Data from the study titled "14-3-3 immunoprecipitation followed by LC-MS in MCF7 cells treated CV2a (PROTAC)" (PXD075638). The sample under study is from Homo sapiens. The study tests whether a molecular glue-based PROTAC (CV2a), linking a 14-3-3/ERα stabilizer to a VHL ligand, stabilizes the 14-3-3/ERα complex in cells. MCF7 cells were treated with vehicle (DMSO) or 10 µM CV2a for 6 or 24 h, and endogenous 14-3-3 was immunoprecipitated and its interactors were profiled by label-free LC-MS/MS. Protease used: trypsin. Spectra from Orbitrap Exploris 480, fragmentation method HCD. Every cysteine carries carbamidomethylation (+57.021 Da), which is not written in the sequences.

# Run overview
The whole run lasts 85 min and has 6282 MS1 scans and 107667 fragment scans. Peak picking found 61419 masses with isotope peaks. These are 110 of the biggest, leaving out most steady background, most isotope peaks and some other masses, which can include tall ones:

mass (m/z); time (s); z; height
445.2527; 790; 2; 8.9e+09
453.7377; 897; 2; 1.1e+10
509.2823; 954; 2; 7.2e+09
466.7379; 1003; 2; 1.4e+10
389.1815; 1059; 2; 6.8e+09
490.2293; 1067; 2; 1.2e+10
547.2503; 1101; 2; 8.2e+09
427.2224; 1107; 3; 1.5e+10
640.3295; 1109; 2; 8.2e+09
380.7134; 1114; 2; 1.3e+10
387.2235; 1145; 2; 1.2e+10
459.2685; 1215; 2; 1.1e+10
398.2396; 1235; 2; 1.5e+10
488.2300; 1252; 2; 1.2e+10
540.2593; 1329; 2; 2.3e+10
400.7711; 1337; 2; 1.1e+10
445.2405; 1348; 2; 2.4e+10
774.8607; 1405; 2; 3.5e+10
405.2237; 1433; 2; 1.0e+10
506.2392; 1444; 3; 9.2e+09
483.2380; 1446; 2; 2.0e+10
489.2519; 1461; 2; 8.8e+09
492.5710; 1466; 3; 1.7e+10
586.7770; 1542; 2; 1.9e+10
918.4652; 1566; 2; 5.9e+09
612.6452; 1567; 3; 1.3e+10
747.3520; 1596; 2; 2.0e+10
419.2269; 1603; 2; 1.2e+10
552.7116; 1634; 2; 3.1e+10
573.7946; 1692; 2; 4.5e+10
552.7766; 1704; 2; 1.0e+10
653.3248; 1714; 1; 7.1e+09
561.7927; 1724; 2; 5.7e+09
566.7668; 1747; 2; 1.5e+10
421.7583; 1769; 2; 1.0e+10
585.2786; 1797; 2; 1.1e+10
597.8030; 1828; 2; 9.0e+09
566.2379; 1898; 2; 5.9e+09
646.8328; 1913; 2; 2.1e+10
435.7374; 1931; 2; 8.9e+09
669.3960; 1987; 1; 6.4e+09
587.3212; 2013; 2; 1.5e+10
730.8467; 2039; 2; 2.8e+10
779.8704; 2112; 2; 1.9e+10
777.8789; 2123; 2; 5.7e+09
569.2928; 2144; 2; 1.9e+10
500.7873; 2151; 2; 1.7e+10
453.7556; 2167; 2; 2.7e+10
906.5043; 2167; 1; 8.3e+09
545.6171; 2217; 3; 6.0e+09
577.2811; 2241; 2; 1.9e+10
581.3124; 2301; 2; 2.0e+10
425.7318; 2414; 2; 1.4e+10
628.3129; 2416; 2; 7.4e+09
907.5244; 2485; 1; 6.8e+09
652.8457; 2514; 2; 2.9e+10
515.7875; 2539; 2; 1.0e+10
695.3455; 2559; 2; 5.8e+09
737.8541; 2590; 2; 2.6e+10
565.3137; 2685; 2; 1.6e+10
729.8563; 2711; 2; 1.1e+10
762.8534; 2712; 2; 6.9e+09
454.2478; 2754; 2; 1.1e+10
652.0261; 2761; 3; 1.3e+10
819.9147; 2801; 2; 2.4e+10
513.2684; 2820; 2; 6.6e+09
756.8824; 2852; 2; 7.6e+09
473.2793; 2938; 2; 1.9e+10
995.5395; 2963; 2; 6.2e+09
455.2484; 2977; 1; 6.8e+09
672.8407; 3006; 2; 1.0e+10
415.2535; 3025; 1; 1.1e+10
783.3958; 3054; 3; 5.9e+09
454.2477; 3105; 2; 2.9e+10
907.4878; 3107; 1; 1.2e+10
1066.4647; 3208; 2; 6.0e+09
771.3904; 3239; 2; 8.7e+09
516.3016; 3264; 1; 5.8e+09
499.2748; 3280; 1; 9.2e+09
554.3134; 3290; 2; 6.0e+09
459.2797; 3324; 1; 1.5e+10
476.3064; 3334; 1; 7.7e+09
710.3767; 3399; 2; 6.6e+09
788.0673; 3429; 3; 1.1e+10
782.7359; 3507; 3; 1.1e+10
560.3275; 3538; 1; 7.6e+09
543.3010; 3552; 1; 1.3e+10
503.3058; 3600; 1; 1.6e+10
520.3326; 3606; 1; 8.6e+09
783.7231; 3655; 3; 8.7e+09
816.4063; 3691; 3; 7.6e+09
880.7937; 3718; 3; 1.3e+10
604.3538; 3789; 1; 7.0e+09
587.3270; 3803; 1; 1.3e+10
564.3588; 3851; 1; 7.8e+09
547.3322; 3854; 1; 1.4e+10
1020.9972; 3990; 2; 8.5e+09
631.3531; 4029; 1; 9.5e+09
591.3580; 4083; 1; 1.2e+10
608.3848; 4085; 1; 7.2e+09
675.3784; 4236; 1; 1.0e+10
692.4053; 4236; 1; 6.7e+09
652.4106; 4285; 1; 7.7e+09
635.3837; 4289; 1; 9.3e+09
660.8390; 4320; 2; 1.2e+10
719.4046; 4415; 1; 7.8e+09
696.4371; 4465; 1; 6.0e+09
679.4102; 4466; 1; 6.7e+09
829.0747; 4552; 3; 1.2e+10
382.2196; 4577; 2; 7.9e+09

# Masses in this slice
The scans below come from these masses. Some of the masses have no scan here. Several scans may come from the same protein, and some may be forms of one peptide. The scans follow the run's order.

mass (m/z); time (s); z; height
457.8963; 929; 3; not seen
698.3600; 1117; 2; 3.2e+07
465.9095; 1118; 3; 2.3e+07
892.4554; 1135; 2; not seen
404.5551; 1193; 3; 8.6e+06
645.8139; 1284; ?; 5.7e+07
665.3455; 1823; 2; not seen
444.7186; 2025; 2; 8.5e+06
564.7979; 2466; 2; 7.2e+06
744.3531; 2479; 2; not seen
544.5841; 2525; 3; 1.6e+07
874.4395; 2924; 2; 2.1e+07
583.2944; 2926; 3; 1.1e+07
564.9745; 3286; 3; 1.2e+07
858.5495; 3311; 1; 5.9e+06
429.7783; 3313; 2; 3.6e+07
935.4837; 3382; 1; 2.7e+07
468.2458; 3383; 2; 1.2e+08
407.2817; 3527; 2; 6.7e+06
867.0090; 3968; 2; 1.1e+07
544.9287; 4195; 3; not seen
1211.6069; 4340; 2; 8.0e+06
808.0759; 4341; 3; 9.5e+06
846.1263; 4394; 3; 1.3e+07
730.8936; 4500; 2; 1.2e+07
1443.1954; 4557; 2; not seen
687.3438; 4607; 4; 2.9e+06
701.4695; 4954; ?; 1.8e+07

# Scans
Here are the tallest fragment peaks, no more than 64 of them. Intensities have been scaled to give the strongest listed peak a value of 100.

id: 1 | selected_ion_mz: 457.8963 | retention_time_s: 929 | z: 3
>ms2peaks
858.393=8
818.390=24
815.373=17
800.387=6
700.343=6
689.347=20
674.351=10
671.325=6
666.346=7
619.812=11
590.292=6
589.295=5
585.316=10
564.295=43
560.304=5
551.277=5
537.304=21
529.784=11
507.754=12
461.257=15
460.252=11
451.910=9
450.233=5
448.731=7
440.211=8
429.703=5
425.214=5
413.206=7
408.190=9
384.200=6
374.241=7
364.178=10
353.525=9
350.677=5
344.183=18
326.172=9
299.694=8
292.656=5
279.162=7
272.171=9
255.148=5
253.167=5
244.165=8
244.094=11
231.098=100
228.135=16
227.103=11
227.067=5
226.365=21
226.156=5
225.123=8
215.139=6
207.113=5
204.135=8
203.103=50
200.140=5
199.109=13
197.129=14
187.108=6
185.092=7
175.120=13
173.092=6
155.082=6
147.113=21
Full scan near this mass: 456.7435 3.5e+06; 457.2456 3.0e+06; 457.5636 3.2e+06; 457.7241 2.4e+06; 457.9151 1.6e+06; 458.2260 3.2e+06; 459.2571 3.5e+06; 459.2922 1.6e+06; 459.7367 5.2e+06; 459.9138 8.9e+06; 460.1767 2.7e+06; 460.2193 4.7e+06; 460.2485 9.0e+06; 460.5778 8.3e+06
Labelled peaks:
175.120,y1
272.171,y2
460.252,y4
589.295,y5
858.393,y8
429.703,y8^2+
507.754,y9^2+
564.295,y10^2+
244.094,b2
255.148,y2-NH3
619.812,y11-NH3^2+
227.067,b2-NH3
Sequence: DQLRPGDESTPR isolated at M+1
Conf.: 0.99
Alternatives: none found
From: Capping protein-inhibiting regulator of actin dynamics (CRACD, Q6ZU35)

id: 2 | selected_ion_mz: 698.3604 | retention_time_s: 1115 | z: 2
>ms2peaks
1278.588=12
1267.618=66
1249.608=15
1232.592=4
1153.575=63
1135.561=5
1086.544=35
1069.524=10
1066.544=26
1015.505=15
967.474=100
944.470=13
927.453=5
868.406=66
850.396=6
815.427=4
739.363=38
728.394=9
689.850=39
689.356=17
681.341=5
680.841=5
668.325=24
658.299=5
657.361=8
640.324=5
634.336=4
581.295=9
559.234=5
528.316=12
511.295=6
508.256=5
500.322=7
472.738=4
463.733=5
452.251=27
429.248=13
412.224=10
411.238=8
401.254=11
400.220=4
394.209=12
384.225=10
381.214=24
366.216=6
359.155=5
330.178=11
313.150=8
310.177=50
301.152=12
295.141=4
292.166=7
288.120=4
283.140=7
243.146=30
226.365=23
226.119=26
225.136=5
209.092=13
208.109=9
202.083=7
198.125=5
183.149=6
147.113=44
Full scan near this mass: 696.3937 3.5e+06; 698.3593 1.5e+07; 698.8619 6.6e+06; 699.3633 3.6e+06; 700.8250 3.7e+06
Labelled peaks:
147.113,y1
310.177,y2
381.214,y3
452.251,y4
581.295,y5
668.325,y6
739.363,y7
868.406,y8
967.474,y9
1066.544,y10
1153.575,y11
1267.618,y12
243.146,b2
330.178,b3
429.248,b4
528.316,b5
657.361,b6
728.394,b7
815.427,b8
944.470,b9
472.738,b9^2+
1015.505,b10
508.256,b10^2+
1086.544,b11
1249.608,b12
292.166,y2-H2O
850.396,y8-H2O
1135.561,y11-H2O
225.136,b2-H2O
226.119,b2-NH3
313.150,b3-NH3
411.238,b4-H2O
412.224,b4-NH3
463.733,b9-H2O^2+
1069.524,b11-NH3
1232.592,b12-NH3
401.254,a4
500.322,a5
689.356,p-H2O^2+
689.850,p-NH3^2+
202.083,int(NS)
283.140,int(NSV-H2O)
288.120,int(EAS)
301.152,int(NSV)
359.155,int(ASEA)
400.220,int(NSVV)
Sequence: KNSVVEASEAAYK
Conf.: 0.99
Alternatives: none found
From: 14-3-3 protein eta (YWHAH, Q04917)

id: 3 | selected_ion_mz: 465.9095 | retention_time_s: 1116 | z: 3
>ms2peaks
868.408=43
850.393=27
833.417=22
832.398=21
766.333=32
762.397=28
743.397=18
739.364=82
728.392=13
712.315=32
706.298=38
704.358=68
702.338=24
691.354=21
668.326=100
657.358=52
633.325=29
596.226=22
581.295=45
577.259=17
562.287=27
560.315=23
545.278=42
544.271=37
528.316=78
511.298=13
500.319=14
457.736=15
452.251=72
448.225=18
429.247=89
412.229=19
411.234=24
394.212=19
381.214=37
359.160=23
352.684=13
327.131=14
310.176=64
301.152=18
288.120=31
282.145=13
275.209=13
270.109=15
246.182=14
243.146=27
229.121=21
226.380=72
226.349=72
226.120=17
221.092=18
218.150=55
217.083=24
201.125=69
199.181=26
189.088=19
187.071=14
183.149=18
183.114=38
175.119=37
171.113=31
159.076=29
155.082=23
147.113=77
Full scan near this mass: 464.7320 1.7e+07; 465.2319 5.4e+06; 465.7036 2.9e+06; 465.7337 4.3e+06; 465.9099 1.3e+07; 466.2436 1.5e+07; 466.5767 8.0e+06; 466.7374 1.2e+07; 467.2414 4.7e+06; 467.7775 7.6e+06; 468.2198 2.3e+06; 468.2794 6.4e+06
Same neutral mass as scan 2, at another charge and at about the same time. Shared peaks include that scan's y1, y2, y3, y4, y5, y6, y7 and y8.
Labelled peaks:
147.113,y1
310.176,y2
381.214,y3
452.251,y4
581.295,y5
668.326,y6
739.364,y7
868.408,y8
243.146,b2
429.247,b4
528.316,b5
657.358,b6
728.392,b7
282.145,y5-H2O^2+
850.393,y8-H2O
226.120,b2-NH3
411.234,b4-H2O
500.319,a5
270.109,int(EAS-H2O)
288.120,int(EAS)
301.152,int(NSV)
Sequence: KNSVVEASEAAYK
Conf.: 0.99
Alternatives: none found
From: 14-3-3 protein eta (YWHAH, Q04917)

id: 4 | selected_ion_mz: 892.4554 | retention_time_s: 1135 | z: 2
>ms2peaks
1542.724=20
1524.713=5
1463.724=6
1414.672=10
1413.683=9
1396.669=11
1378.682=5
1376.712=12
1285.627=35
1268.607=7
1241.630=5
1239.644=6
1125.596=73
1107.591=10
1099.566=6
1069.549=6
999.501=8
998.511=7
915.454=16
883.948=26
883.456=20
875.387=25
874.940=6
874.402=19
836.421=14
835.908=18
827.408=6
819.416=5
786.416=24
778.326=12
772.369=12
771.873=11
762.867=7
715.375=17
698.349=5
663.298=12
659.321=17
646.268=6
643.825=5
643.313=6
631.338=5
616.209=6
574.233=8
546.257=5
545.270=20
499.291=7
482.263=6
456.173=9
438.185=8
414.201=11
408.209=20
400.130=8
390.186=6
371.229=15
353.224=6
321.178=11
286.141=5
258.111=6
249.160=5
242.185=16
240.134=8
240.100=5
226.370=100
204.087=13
Labelled peaks:
321.178,y3
408.209,y4
545.270,y5
715.375,y7
786.416,y8
915.454,y9
1125.596,y11
1285.627,y12
643.313,y12^2+
1413.683,y13
1542.724,y14
771.873,y14^2+
835.908,y15^2+
242.185,b2
371.229,b3
499.291,b4
659.321,b5
998.511,b8
1069.549,b9
1239.644,b11
1376.712,b12
1463.724,b13
819.416,b15^2+
698.349,y7-NH3
1107.591,y11-H2O
1268.607,y12-NH3
1396.669,y13-NH3
1524.713,y14-H2O
762.867,y14-H2O^2+
827.408,y15-NH3^2+
353.224,b3-H2O
482.263,b4-NH3
883.456,p-H2O^2+
883.948,p-NH3^2+
240.100,int(EQ-H2O)
258.111,int(EQ)
772.369,y14^2+ M+1
Sequence: IKEQCPLEAGLHSSSK
Conf.: 0.99
Alternatives: none found
From: Supervillin (SVIL, O95425)

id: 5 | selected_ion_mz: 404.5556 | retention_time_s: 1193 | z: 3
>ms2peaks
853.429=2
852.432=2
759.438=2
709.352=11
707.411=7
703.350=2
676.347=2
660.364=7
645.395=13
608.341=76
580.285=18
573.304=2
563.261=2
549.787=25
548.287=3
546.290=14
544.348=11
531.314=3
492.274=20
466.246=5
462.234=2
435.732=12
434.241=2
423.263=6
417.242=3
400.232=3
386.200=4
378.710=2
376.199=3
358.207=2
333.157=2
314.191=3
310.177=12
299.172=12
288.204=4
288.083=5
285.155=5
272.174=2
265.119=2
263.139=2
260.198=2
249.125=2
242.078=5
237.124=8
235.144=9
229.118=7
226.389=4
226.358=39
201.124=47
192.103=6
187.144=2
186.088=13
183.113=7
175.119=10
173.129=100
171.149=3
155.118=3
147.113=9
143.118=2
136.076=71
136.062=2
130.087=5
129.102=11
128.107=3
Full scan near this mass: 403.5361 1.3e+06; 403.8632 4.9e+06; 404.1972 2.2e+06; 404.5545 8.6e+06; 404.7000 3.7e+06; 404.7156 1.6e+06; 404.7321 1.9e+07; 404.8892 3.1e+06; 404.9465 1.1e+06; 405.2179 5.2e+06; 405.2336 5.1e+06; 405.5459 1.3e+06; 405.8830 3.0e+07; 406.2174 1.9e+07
Labelled peaks:
175.119,y1
272.174,y2
314.191,y6^2+
378.710,y7^2+
435.732,y8^2+
492.274,y9^2+
549.787,y10^2+
229.118,b2
853.429,y8-NH3
462.234,b9-NH3^2+
201.124,a2
Sequence: LDINEGAARPR
Conf.: 0.99
Alternatives: none found
From: EF-hand domain-containing protein D1 (EFHD1, Q9BUP0)

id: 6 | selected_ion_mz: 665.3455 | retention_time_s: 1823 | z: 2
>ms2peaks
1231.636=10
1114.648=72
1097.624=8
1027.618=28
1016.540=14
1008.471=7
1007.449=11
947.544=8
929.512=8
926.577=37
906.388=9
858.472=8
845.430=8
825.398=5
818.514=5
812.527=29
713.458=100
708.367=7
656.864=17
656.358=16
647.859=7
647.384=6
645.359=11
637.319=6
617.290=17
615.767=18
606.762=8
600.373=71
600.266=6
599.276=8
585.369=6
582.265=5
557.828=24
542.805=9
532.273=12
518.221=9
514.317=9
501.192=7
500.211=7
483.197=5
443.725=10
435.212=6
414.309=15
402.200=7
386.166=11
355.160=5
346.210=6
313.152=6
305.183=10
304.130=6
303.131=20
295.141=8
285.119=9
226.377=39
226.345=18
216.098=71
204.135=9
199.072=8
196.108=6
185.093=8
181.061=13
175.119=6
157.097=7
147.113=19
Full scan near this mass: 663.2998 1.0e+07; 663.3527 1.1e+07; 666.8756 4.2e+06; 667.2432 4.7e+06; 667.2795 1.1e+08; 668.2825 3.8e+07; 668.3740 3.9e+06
Labelled peaks:
147.113,y1
204.135,y2
305.183,y3
947.544,y9
542.805,y10^2+
825.398,b8
600.373,y6-H2O
Sequence: GGMHETVLTVTGK
Conf.: 0.85
Alternatives: another sequence or form 0.15
From: Supervillin (SVIL, O95425)

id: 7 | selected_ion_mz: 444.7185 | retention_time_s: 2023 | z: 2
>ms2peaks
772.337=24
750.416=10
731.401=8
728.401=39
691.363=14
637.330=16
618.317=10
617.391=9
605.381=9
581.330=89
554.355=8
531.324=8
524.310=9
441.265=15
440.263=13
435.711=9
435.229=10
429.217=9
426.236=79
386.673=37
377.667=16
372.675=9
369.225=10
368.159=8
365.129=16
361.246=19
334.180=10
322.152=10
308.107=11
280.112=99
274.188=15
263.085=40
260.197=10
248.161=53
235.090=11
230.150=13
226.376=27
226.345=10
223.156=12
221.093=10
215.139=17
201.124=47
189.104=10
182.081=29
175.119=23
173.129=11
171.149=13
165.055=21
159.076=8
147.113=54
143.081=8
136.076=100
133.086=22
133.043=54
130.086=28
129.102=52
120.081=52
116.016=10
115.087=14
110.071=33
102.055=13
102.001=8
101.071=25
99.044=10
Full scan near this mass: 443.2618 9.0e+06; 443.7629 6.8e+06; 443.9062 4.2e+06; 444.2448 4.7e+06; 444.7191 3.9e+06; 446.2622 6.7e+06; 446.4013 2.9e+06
Labelled peaks:
147.113,y1
248.161,y2
361.246,y3
524.310,y4
581.330,y5
728.401,y6
308.107,b2
365.129,b3
129.102,y1-H2O
130.086,y1-NH3
230.150,y2-H2O
133.043,a1
280.112,a2
435.711,p-H2O^2+
215.139,int(LT)
221.093,int(GY)
334.180,int(GYL)
368.159,int(FGY)
120.081,imm. F
136.076,imm. Y
Sequence: CFGYLTK
Conf.: 0.99
Alternatives: none found
From: Histone deacetylase 4 (HDAC4, P56524)

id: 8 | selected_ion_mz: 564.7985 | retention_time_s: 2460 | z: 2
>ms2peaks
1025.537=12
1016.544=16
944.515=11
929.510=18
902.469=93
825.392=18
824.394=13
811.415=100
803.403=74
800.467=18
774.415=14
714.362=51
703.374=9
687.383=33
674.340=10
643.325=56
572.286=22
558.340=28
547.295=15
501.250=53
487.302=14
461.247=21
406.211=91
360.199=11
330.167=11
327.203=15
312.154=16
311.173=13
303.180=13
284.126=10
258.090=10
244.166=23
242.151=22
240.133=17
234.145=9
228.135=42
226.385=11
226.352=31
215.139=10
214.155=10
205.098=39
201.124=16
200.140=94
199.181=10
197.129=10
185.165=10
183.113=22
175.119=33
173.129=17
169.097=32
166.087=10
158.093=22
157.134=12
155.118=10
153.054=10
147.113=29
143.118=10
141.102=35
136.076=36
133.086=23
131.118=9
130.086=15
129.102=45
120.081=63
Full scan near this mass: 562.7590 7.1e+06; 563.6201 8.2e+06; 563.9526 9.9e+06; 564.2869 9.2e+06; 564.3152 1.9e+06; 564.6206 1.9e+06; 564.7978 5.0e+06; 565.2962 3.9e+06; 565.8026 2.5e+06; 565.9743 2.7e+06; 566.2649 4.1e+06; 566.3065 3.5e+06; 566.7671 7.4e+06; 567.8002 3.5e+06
Labelled peaks:
147.113,y1
244.166,y2
501.250,y4
572.286,y5
643.325,y6
714.362,y7
811.415,y8
406.211,y8^2+
205.098,b2
129.102,y1-H2O
130.086,y1-NH3
240.133,int(PAA)
311.173,int(PAAA)
120.081,imm. F
Sequence: FGLPAAAPCPK
Conf.: 0.99
Alternatives: none found
From: Cadherin EGF LAG seven-pass G-type receptor 2 (CELSR2, Q9HCU4)
Probable co-eluting peptide: NLVDNITGQR (2+), giving y1 175.119, b2 228.135, y2 303.180, b3 327.203, y3 360.199, y4 461.247, y7 803.403, y8 902.469

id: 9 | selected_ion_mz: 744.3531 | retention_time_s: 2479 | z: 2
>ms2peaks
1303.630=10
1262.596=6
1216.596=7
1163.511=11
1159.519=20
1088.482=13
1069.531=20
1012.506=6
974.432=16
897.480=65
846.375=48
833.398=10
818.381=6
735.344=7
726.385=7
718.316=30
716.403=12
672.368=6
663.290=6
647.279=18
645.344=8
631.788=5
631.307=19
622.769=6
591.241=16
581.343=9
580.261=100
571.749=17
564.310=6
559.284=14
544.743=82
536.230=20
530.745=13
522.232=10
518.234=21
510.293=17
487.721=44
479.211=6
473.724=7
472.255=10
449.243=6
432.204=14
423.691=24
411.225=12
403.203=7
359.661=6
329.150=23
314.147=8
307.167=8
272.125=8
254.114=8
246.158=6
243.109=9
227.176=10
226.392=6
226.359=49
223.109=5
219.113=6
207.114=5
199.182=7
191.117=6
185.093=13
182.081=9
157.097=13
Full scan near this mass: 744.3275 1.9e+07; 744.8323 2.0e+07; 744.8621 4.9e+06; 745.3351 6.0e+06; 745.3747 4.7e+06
Labelled peaks:
246.158,y2
472.255,y4
559.284,y5
672.368,y6
897.480,y8
449.243,y8^2+
1012.506,y9
1069.531,y10
1216.596,y11
1303.630,y12
185.093,b2
272.125,b3
591.241,b6
254.114,b3-H2O
157.097,a2
Sequence: SPSFGDPQLSPEAR
Conf.: 0.90
Alternatives: none found
From: Supervillin (SVIL, O95425)

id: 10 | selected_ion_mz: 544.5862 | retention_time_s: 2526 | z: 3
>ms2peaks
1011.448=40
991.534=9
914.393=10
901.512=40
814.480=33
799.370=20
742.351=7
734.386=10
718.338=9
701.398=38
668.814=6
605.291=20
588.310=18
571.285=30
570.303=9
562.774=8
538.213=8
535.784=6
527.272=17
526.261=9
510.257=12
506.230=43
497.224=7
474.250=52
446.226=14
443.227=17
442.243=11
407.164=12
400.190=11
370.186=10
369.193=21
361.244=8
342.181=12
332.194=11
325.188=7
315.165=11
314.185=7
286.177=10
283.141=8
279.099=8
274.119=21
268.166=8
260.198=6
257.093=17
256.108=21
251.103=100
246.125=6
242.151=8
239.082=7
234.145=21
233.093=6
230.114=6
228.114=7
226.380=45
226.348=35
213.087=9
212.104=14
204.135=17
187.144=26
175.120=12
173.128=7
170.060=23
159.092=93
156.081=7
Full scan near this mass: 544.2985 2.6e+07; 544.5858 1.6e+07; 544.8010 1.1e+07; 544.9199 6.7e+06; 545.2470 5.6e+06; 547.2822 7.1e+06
Labelled peaks:
175.120,y1
474.250,y4
605.291,y5
742.351,y6
799.370,y7
400.190,y7^2+
914.393,y8
1011.448,y9
506.230,y9^2+
562.774,y10^2+
279.099,b2
718.338,b6
497.224,y9-H2O^2+
668.814,y12-NH3^2+
251.103,a2
538.213,int(PDGHM)
Sequence: DYQTLPDGHMPAMR
Conf.: 0.90
Alternatives: none found
From: Actin-binding LIM protein 1 (ABLIM1, O14639)

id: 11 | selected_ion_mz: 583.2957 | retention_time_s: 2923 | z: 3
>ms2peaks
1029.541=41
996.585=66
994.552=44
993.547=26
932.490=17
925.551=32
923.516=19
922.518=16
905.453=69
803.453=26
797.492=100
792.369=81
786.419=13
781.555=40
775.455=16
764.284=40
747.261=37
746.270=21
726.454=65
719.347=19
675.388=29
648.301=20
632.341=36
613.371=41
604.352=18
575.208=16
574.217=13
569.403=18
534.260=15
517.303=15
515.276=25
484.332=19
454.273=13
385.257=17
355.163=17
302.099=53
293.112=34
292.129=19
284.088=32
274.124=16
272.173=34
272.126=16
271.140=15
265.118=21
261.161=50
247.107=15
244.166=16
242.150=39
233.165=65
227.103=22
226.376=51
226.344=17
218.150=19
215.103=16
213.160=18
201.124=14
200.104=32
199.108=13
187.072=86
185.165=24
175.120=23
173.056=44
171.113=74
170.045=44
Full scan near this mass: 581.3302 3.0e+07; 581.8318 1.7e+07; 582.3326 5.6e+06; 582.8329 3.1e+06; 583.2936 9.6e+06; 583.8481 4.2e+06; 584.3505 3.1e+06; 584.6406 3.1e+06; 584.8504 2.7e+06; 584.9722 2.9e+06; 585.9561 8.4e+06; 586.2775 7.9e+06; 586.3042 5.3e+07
Labelled peaks:
218.150,y2
604.352,y5
675.388,y6
803.453,y7
932.490,y8
1029.541,y9
515.276,y9^2+
293.112,b2
534.260,b4
648.301,b5
719.347,b6
201.124,y2-NH3
786.419,y7-NH3
265.118,a2
Sequence: YEIQNAPEQACLLAK
Conf.: 0.99
Alternatives: none found
From: 14-3-3 protein eta (YWHAH, Q04917)

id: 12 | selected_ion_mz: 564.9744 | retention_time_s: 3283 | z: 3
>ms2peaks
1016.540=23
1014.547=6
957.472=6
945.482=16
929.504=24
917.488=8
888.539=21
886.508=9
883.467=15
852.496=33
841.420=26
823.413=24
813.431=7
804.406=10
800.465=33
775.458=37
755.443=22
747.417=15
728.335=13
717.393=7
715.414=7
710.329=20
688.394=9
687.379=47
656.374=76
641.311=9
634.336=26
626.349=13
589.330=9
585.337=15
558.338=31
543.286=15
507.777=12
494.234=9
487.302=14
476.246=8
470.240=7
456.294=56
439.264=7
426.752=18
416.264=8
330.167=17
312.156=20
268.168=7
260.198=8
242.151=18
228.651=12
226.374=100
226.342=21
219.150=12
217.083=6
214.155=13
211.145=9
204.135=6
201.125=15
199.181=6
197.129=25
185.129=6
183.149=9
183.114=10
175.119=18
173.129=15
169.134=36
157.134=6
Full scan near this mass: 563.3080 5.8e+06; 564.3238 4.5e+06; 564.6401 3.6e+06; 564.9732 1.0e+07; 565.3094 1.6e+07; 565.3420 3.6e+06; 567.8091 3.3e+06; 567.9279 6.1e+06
Labelled peaks:
175.119,y1
456.294,y4
228.651,y4^2+
585.337,y5
656.374,y6
755.443,y7
852.496,y8
426.752,y8^2+
494.234,b4
641.311,b5
728.335,b6
841.420,b7
439.264,y4-NH3
710.329,b6-H2O
823.413,b7-H2O
201.125,a2
813.431,a7
268.168,int(PVA)
Sequence: LDHQFSLPVAEPALR
Conf.: 0.99
Alternatives: none found
From: Histone deacetylase 4 (HDAC4, P56524)
Probable co-eluting peptide: LSELEAALQR (2+), giving b3 330.167, y3 416.264, y4 487.302, y5 558.338, y6 687.379, y7 800.465, y8 929.504, y9 1016.540

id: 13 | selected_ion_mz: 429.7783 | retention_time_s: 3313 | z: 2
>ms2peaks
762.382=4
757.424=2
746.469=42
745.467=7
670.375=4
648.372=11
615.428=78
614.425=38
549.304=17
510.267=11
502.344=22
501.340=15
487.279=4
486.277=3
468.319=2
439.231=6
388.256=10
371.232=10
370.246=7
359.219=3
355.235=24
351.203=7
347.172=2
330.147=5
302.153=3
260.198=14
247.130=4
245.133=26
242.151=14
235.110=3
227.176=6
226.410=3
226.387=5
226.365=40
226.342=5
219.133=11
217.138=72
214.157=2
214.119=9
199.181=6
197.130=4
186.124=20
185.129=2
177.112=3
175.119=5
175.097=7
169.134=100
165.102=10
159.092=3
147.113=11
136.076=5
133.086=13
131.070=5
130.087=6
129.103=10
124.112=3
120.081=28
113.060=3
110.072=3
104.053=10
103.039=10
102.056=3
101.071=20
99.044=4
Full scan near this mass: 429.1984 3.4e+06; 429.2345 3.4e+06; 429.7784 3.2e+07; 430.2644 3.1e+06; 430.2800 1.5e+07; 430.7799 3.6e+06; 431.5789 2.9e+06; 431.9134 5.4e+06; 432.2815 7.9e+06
Labelled peaks:
147.113,y1
260.198,y2
388.256,y3
501.340,y4
614.425,y5
745.467,y6
245.133,b2
129.103,y1-H2O
130.087,y1-NH3
370.246,y3-H2O
371.232,y3-NH3
217.138,a2
355.235,int(LLQ)
468.319,int(LLQI)
486.277,int(MLLQ)
101.071,imm. Q
104.053,imm. M
Sequence: LMLLQIK
Conf.: 0.99
Alternatives: none found
From: Supervillin (SVIL, O95425)

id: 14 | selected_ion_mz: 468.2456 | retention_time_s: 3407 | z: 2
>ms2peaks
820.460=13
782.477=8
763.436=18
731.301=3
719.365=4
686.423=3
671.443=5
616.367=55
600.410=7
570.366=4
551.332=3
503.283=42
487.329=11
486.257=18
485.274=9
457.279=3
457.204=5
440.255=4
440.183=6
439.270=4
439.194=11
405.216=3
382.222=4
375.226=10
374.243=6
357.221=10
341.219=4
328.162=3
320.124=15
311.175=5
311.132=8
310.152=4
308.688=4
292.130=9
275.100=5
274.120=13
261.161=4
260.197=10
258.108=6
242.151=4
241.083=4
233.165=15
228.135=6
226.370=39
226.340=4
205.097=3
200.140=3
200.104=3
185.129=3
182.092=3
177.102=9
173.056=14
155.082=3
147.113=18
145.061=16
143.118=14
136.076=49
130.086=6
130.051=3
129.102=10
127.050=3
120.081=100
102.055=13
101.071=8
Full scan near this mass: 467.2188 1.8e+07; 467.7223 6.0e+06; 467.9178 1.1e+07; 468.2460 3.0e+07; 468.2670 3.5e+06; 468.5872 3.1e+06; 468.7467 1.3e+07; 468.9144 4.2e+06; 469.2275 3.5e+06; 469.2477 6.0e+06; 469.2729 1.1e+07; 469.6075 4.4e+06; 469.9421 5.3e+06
Labelled peaks:
374.243,y3
503.283,y4
616.367,y5
308.688,y5^2+
763.436,y6
382.222,y6^2+
820.460,y7
173.056,b2
320.124,b3
228.135,y2-H2O
485.274,y4-H2O
486.257,y4-NH3
145.061,a2
292.130,a3
177.102,int(GF-CO)
205.097,int(GF)
233.165,int(FL-CO)
261.161,int(FL)
102.055,imm. E
120.081,imm. F
Sequence: DGFLEKLN
Conf.: 0.98
Alternatives: none found
From: Vacuolar protein sorting-associated protein 54 (VPS54, Q9P1Q0)

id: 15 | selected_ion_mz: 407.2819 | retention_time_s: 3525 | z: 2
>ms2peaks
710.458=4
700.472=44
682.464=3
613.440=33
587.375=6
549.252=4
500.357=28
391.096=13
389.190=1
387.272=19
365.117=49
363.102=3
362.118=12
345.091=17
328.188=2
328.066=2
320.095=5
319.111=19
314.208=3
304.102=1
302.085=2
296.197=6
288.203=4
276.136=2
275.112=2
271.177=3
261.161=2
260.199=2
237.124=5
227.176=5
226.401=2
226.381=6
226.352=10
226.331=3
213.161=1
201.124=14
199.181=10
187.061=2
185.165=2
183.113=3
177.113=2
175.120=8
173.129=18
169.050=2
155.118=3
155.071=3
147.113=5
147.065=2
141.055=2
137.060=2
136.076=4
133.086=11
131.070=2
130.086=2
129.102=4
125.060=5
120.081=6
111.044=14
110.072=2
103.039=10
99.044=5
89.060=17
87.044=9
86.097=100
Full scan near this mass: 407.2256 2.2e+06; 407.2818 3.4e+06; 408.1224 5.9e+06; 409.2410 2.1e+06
Labelled peaks:
175.120,y1
288.203,y2
387.272,y3
500.357,y4
613.440,y5
700.472,y6
201.124,b2
314.208,b3
271.177,y2-NH3
682.464,y6-H2O
183.113,b2-H2O
296.197,b3-H2O
173.129,a2
185.165,int(LV-CO)
199.181,int(LL-CO)
213.161,int(LV)
227.176,int(LL)
86.097,imm. L/I
Sequence: LSLLVLR
Conf.: 0.99
Alternatives: none found
From: Tight junction protein ZO-3 (TJP3, O95049)

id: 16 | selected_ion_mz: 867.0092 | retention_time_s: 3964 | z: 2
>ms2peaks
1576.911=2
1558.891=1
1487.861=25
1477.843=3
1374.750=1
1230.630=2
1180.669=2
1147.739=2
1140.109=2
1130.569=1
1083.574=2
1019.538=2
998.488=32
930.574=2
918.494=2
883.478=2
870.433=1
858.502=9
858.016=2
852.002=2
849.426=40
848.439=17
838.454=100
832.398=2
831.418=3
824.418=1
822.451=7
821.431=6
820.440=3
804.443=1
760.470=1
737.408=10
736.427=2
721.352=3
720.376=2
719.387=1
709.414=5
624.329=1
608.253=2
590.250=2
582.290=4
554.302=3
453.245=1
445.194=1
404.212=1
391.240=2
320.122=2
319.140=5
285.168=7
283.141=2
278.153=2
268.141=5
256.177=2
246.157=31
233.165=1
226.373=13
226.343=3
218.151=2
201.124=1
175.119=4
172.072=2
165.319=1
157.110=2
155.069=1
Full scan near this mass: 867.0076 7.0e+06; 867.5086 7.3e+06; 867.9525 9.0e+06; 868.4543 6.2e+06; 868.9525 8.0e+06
Labelled peaks:
175.119,y1
246.157,y2
1180.669,y12
1477.843,y15
1576.911,y16
256.177,b2
1487.861,b15
1558.891,b16
157.110,y1-H2O
858.502,p-NH3^2+
Sequence: RVPLSPLSLLAGPADAR
Conf.: 0.90
Alternatives: none found
From: CREB-regulated transcription coactivator 2 (CRTC2, Q53ET0)

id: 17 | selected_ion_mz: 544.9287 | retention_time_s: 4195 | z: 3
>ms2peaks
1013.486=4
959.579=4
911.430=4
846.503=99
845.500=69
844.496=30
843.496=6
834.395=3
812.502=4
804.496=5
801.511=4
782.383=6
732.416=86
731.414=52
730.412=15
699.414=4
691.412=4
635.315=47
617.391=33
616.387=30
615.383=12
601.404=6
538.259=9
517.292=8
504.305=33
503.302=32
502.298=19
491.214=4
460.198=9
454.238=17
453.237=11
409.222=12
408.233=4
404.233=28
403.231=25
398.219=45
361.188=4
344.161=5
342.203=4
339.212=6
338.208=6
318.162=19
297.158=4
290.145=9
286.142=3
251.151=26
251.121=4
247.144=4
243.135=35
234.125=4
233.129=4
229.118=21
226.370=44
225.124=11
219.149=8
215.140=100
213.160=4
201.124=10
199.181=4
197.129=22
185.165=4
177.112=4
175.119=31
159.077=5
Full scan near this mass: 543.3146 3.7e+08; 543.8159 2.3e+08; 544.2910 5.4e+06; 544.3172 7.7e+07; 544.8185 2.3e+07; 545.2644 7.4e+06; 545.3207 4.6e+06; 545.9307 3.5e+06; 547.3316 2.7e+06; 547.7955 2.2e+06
Labelled peaks:
175.119,y1
409.222,y3
538.259,y4
635.315,y5
318.162,y5^2+
782.383,y6
911.430,y7
247.144,b2
361.188,b3
344.161,b3-NH3
219.149,a2
Sequence: VFNPYTEFPEFSR
Conf.: 0.90
Alternatives: none found
From: EF-hand domain-containing protein D1 (EFHD1, Q9BUP0)

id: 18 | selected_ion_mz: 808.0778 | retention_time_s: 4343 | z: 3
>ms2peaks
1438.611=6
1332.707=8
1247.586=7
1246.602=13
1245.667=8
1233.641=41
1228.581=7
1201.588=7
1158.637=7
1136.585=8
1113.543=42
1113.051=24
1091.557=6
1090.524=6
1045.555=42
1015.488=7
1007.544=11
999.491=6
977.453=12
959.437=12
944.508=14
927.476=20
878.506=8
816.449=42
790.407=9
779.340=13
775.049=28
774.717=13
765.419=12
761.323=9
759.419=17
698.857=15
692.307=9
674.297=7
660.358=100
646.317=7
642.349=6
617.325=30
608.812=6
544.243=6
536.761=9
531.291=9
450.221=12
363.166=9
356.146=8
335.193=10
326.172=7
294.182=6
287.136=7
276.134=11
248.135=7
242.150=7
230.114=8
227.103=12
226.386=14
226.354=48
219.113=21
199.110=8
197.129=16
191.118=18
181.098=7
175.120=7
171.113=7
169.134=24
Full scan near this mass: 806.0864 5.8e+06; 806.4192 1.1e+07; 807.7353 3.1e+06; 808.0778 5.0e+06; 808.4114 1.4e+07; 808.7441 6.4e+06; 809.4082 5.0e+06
Labelled peaks:
335.193,y3
450.221,y4
660.358,y6
759.419,y7
816.449,y8
944.508,y9
1045.555,y10
1158.637,y11
1245.667,y12
1332.707,y13
276.134,b2
363.166,b3
692.307,b6
779.340,b7
1090.524,b10
642.349,y6-H2O
927.476,y9-NH3
544.243,b5-NH3
674.297,b6-H2O
761.323,b7-H2O
959.437,b9-H2O
169.134,int(VP-CO)
171.113,int(PT-CO)
181.098,int(PT-H2O)
197.129,int(VP)
199.110,int(PT)
230.114,int(TQ)
287.136,int(TQG)
326.172,int(PLD)
Sequence: QFSPTMSPTLSSITQGVPLDTSK
Conf.: 0.99
Alternatives: none found
From: CREB-regulated transcription coactivator 2 (CRTC2, Q53ET0)
Probable co-eluting peptide: AFYPEEISSMVLTK (2+), giving b2 219.113, y7 765.419, y8 878.506, y9 1007.544, y10 1136.585, y11 1233.641

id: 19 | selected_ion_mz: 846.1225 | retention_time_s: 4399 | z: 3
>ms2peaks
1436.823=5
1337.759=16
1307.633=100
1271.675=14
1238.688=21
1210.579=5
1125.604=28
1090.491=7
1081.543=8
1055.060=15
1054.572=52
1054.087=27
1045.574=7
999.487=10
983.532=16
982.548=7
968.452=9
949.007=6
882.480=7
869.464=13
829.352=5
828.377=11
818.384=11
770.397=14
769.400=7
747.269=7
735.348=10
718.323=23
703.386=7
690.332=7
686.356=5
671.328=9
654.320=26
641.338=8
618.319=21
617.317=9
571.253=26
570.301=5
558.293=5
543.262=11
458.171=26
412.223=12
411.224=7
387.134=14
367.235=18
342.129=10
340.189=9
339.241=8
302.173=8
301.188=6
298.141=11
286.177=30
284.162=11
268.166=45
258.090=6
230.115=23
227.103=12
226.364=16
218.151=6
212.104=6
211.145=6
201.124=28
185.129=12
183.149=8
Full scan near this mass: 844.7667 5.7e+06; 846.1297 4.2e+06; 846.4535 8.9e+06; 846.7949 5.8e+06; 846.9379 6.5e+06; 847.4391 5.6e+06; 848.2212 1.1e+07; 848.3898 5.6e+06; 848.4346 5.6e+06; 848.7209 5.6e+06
Labelled peaks:
570.301,y5
641.338,y6
769.400,y7
882.480,y8
983.532,y9
1054.572,y10
1125.604,y11
1238.688,y12
1337.759,y13
1436.823,y14
949.007,y18^2+
1054.087,y20^2+
201.124,b2
302.173,b3
1045.574,y20-NH3^2+
284.162,b3-H2O
212.104,int(ASA-H2O)
230.115,int(ASA)
671.328,int(PITTEE)
Sequence: SLTQPITTEEVVIAATLQASAHQK
Conf.: 0.99
Alternatives: none found
From: a variant or close relative of Supervillin (SVIL, O95425)
Probable co-eluting peptide: ALTVPELTQQMFDAK (2+), giving b2 185.129, y2 218.151, b3 286.177, y8 968.452, y9 1081.543, y10 1210.579, y11 1307.633

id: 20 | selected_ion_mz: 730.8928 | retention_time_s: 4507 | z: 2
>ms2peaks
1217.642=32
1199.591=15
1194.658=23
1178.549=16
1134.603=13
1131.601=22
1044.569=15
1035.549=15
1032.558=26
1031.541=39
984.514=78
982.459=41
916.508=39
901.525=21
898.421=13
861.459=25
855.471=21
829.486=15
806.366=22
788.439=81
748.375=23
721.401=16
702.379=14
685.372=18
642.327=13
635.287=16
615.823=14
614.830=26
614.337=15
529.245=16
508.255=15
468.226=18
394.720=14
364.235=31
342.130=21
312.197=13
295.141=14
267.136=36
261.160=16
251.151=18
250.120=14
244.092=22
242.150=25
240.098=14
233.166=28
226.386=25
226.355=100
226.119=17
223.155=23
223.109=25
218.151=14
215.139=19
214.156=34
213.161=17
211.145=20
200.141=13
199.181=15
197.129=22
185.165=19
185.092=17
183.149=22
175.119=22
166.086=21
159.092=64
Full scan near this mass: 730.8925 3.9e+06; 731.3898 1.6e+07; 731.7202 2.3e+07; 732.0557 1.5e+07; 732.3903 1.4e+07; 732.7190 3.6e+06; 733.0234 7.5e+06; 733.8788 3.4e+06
Labelled peaks:
166.086,y1
267.136,y2
614.337,b5
685.372,b6
855.471,b8
984.514,b9
1194.658,b11
223.109,a2
Sequence: SYLIHAGLEPLTF
Conf.: 0.98
Alternatives: none found
From: Supervillin (SVIL, O95425)

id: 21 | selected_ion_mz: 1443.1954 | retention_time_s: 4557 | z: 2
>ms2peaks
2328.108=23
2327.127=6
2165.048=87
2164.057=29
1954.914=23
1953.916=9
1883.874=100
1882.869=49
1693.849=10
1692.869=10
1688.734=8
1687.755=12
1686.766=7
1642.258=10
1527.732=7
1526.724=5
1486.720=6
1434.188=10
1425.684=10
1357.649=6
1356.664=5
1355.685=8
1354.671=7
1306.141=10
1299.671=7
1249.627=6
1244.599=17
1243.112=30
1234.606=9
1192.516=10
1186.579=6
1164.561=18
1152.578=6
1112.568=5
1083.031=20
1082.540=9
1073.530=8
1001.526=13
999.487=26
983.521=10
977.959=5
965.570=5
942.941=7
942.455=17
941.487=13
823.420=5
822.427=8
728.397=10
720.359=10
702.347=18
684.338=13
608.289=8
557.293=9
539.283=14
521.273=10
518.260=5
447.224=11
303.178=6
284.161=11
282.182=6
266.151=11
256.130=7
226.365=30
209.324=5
Labelled peaks:
1192.516,y10
1073.530,b9
1299.671,b11
1692.869,b14
941.487,b8-NH3
2327.127,b20-H2O
2328.108,b20-NH3
1164.561,b20-NH3^2+
1434.188,p-NH3^2+
Sequence: AIYDIERPDLITYEPFYTSGYDDK isolated at M+1
Conf.: 0.30
Alternatives: another sequence or form 0.70
From: Actin-binding LIM protein 1 (ABLIM1, O14639), if the peptide is right

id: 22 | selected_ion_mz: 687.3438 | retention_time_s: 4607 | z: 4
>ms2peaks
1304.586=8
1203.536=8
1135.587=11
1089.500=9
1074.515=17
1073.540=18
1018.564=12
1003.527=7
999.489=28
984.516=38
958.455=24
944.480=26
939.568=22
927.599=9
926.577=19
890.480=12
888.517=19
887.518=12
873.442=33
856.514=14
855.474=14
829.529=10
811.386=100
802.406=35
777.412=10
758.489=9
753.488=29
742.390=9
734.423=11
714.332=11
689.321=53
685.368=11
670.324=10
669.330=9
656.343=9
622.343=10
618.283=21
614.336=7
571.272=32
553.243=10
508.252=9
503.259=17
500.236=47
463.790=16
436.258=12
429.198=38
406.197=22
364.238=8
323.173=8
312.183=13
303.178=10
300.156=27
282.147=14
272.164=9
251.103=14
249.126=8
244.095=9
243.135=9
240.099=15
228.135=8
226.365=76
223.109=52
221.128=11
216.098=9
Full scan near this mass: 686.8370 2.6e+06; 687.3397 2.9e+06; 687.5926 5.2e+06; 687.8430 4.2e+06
Relative to scan 20, the neutral mass is about 1285.58 Da heavier. Shared peaks include scan 20's b5, b6, b8 and b9.
Labelled peaks:
714.332,y5
811.386,y6
406.197,y6^2+
958.455,y7
1089.500,y8
1203.536,y9
1304.586,y10
251.103,b2
614.336,b5
685.368,b6
742.390,b7
855.474,b8
984.516,b9
223.109,a2
282.147,int(GLE-H2O)
300.156,int(GLE)
364.238,int(LIH)
Sequence: SYLIHAGLEPLTFTNMFPSWEHR
Conf.: 0.99
Alternatives: none found
From: Supervillin (SVIL, O95425)

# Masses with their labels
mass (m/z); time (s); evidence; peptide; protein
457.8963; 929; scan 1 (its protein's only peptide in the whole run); DQLRPGDESTPR isolated at M+1; CRACD (rests on one peptide)
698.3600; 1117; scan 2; KNSVVEASEAAYK; YWHAH
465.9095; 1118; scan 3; KNSVVEASEAAYK; YWHAH
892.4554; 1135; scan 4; IKEQCPLEAGLHSSSK; SVIL
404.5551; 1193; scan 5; LDINEGAARPR; EFHD1
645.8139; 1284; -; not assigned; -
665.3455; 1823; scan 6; GGMHETVLTVTGK; SVIL
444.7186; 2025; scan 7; CFGYLTK; HDAC4
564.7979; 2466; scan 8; FGLPAAAPCPK; CELSR2
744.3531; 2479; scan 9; SPSFGDPQLSPEAR; SVIL
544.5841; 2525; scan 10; DYQTLPDGHMPAMR; ABLIM1
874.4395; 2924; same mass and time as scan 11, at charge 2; YEIQNAPEQACLLAK; YWHAH
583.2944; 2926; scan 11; YEIQNAPEQACLLAK; YWHAH
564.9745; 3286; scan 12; LDHQFSLPVAEPALR; HDAC4
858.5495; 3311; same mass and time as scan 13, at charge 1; LMLLQIK; SVIL
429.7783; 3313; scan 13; LMLLQIK; SVIL
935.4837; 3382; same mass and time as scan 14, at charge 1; DGFLEKLN; VPS54
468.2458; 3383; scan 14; DGFLEKLN; VPS54
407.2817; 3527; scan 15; LSLLVLR; TJP3
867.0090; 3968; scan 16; RVPLSPLSLLAGPADAR; CRTC2
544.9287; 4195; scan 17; VFNPYTEFPEFSR; EFHD1
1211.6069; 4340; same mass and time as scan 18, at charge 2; QFSPTMSPTLSSITQGVPLDTSK; CRTC2
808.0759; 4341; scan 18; QFSPTMSPTLSSITQGVPLDTSK; CRTC2
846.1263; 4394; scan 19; SLTQPITTEEVVIAATLQASAHQK; a variant or close relative of SVIL
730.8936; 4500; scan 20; SYLIHAGLEPLTF; SVIL
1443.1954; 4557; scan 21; AIYDIERPDLITYEPFYTSGYDDK isolated at M+1 (only a guess); ABLIM1, if the peptide is right
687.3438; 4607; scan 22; SYLIHAGLEPLTFTNMFPSWEHR; SVIL
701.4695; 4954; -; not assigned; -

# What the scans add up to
- Scans 2, 3 and 11: 2 peptides of 14-3-3 protein eta (YWHAH, Q04917). These scans cover residues 143-155 and 184-198 of its 246 residues.
- Scans 4, 6, 9, 13, 19, 20 and 22: 7 peptides of Supervillin (SVIL, O95425) or of its close relatives.
- Scans 5 and 17: 2 peptides of EF-hand domain-containing protein D1 (EFHD1, Q9BUP0). These scans cover residues 63-73 and 77-89 of its 239 residues.
- Scans 7 and 12: 2 peptides of Histone deacetylase 4 (HDAC4, P56524). These scans cover residues 53-67 and 952-958 of its 1084 residues.
- Scans 16 and 18: 2 peptides of CREB-regulated transcription coactivator 2 (CRTC2, Q53ET0). These scans cover residues 429-445 and 454-476 of its 693 residues.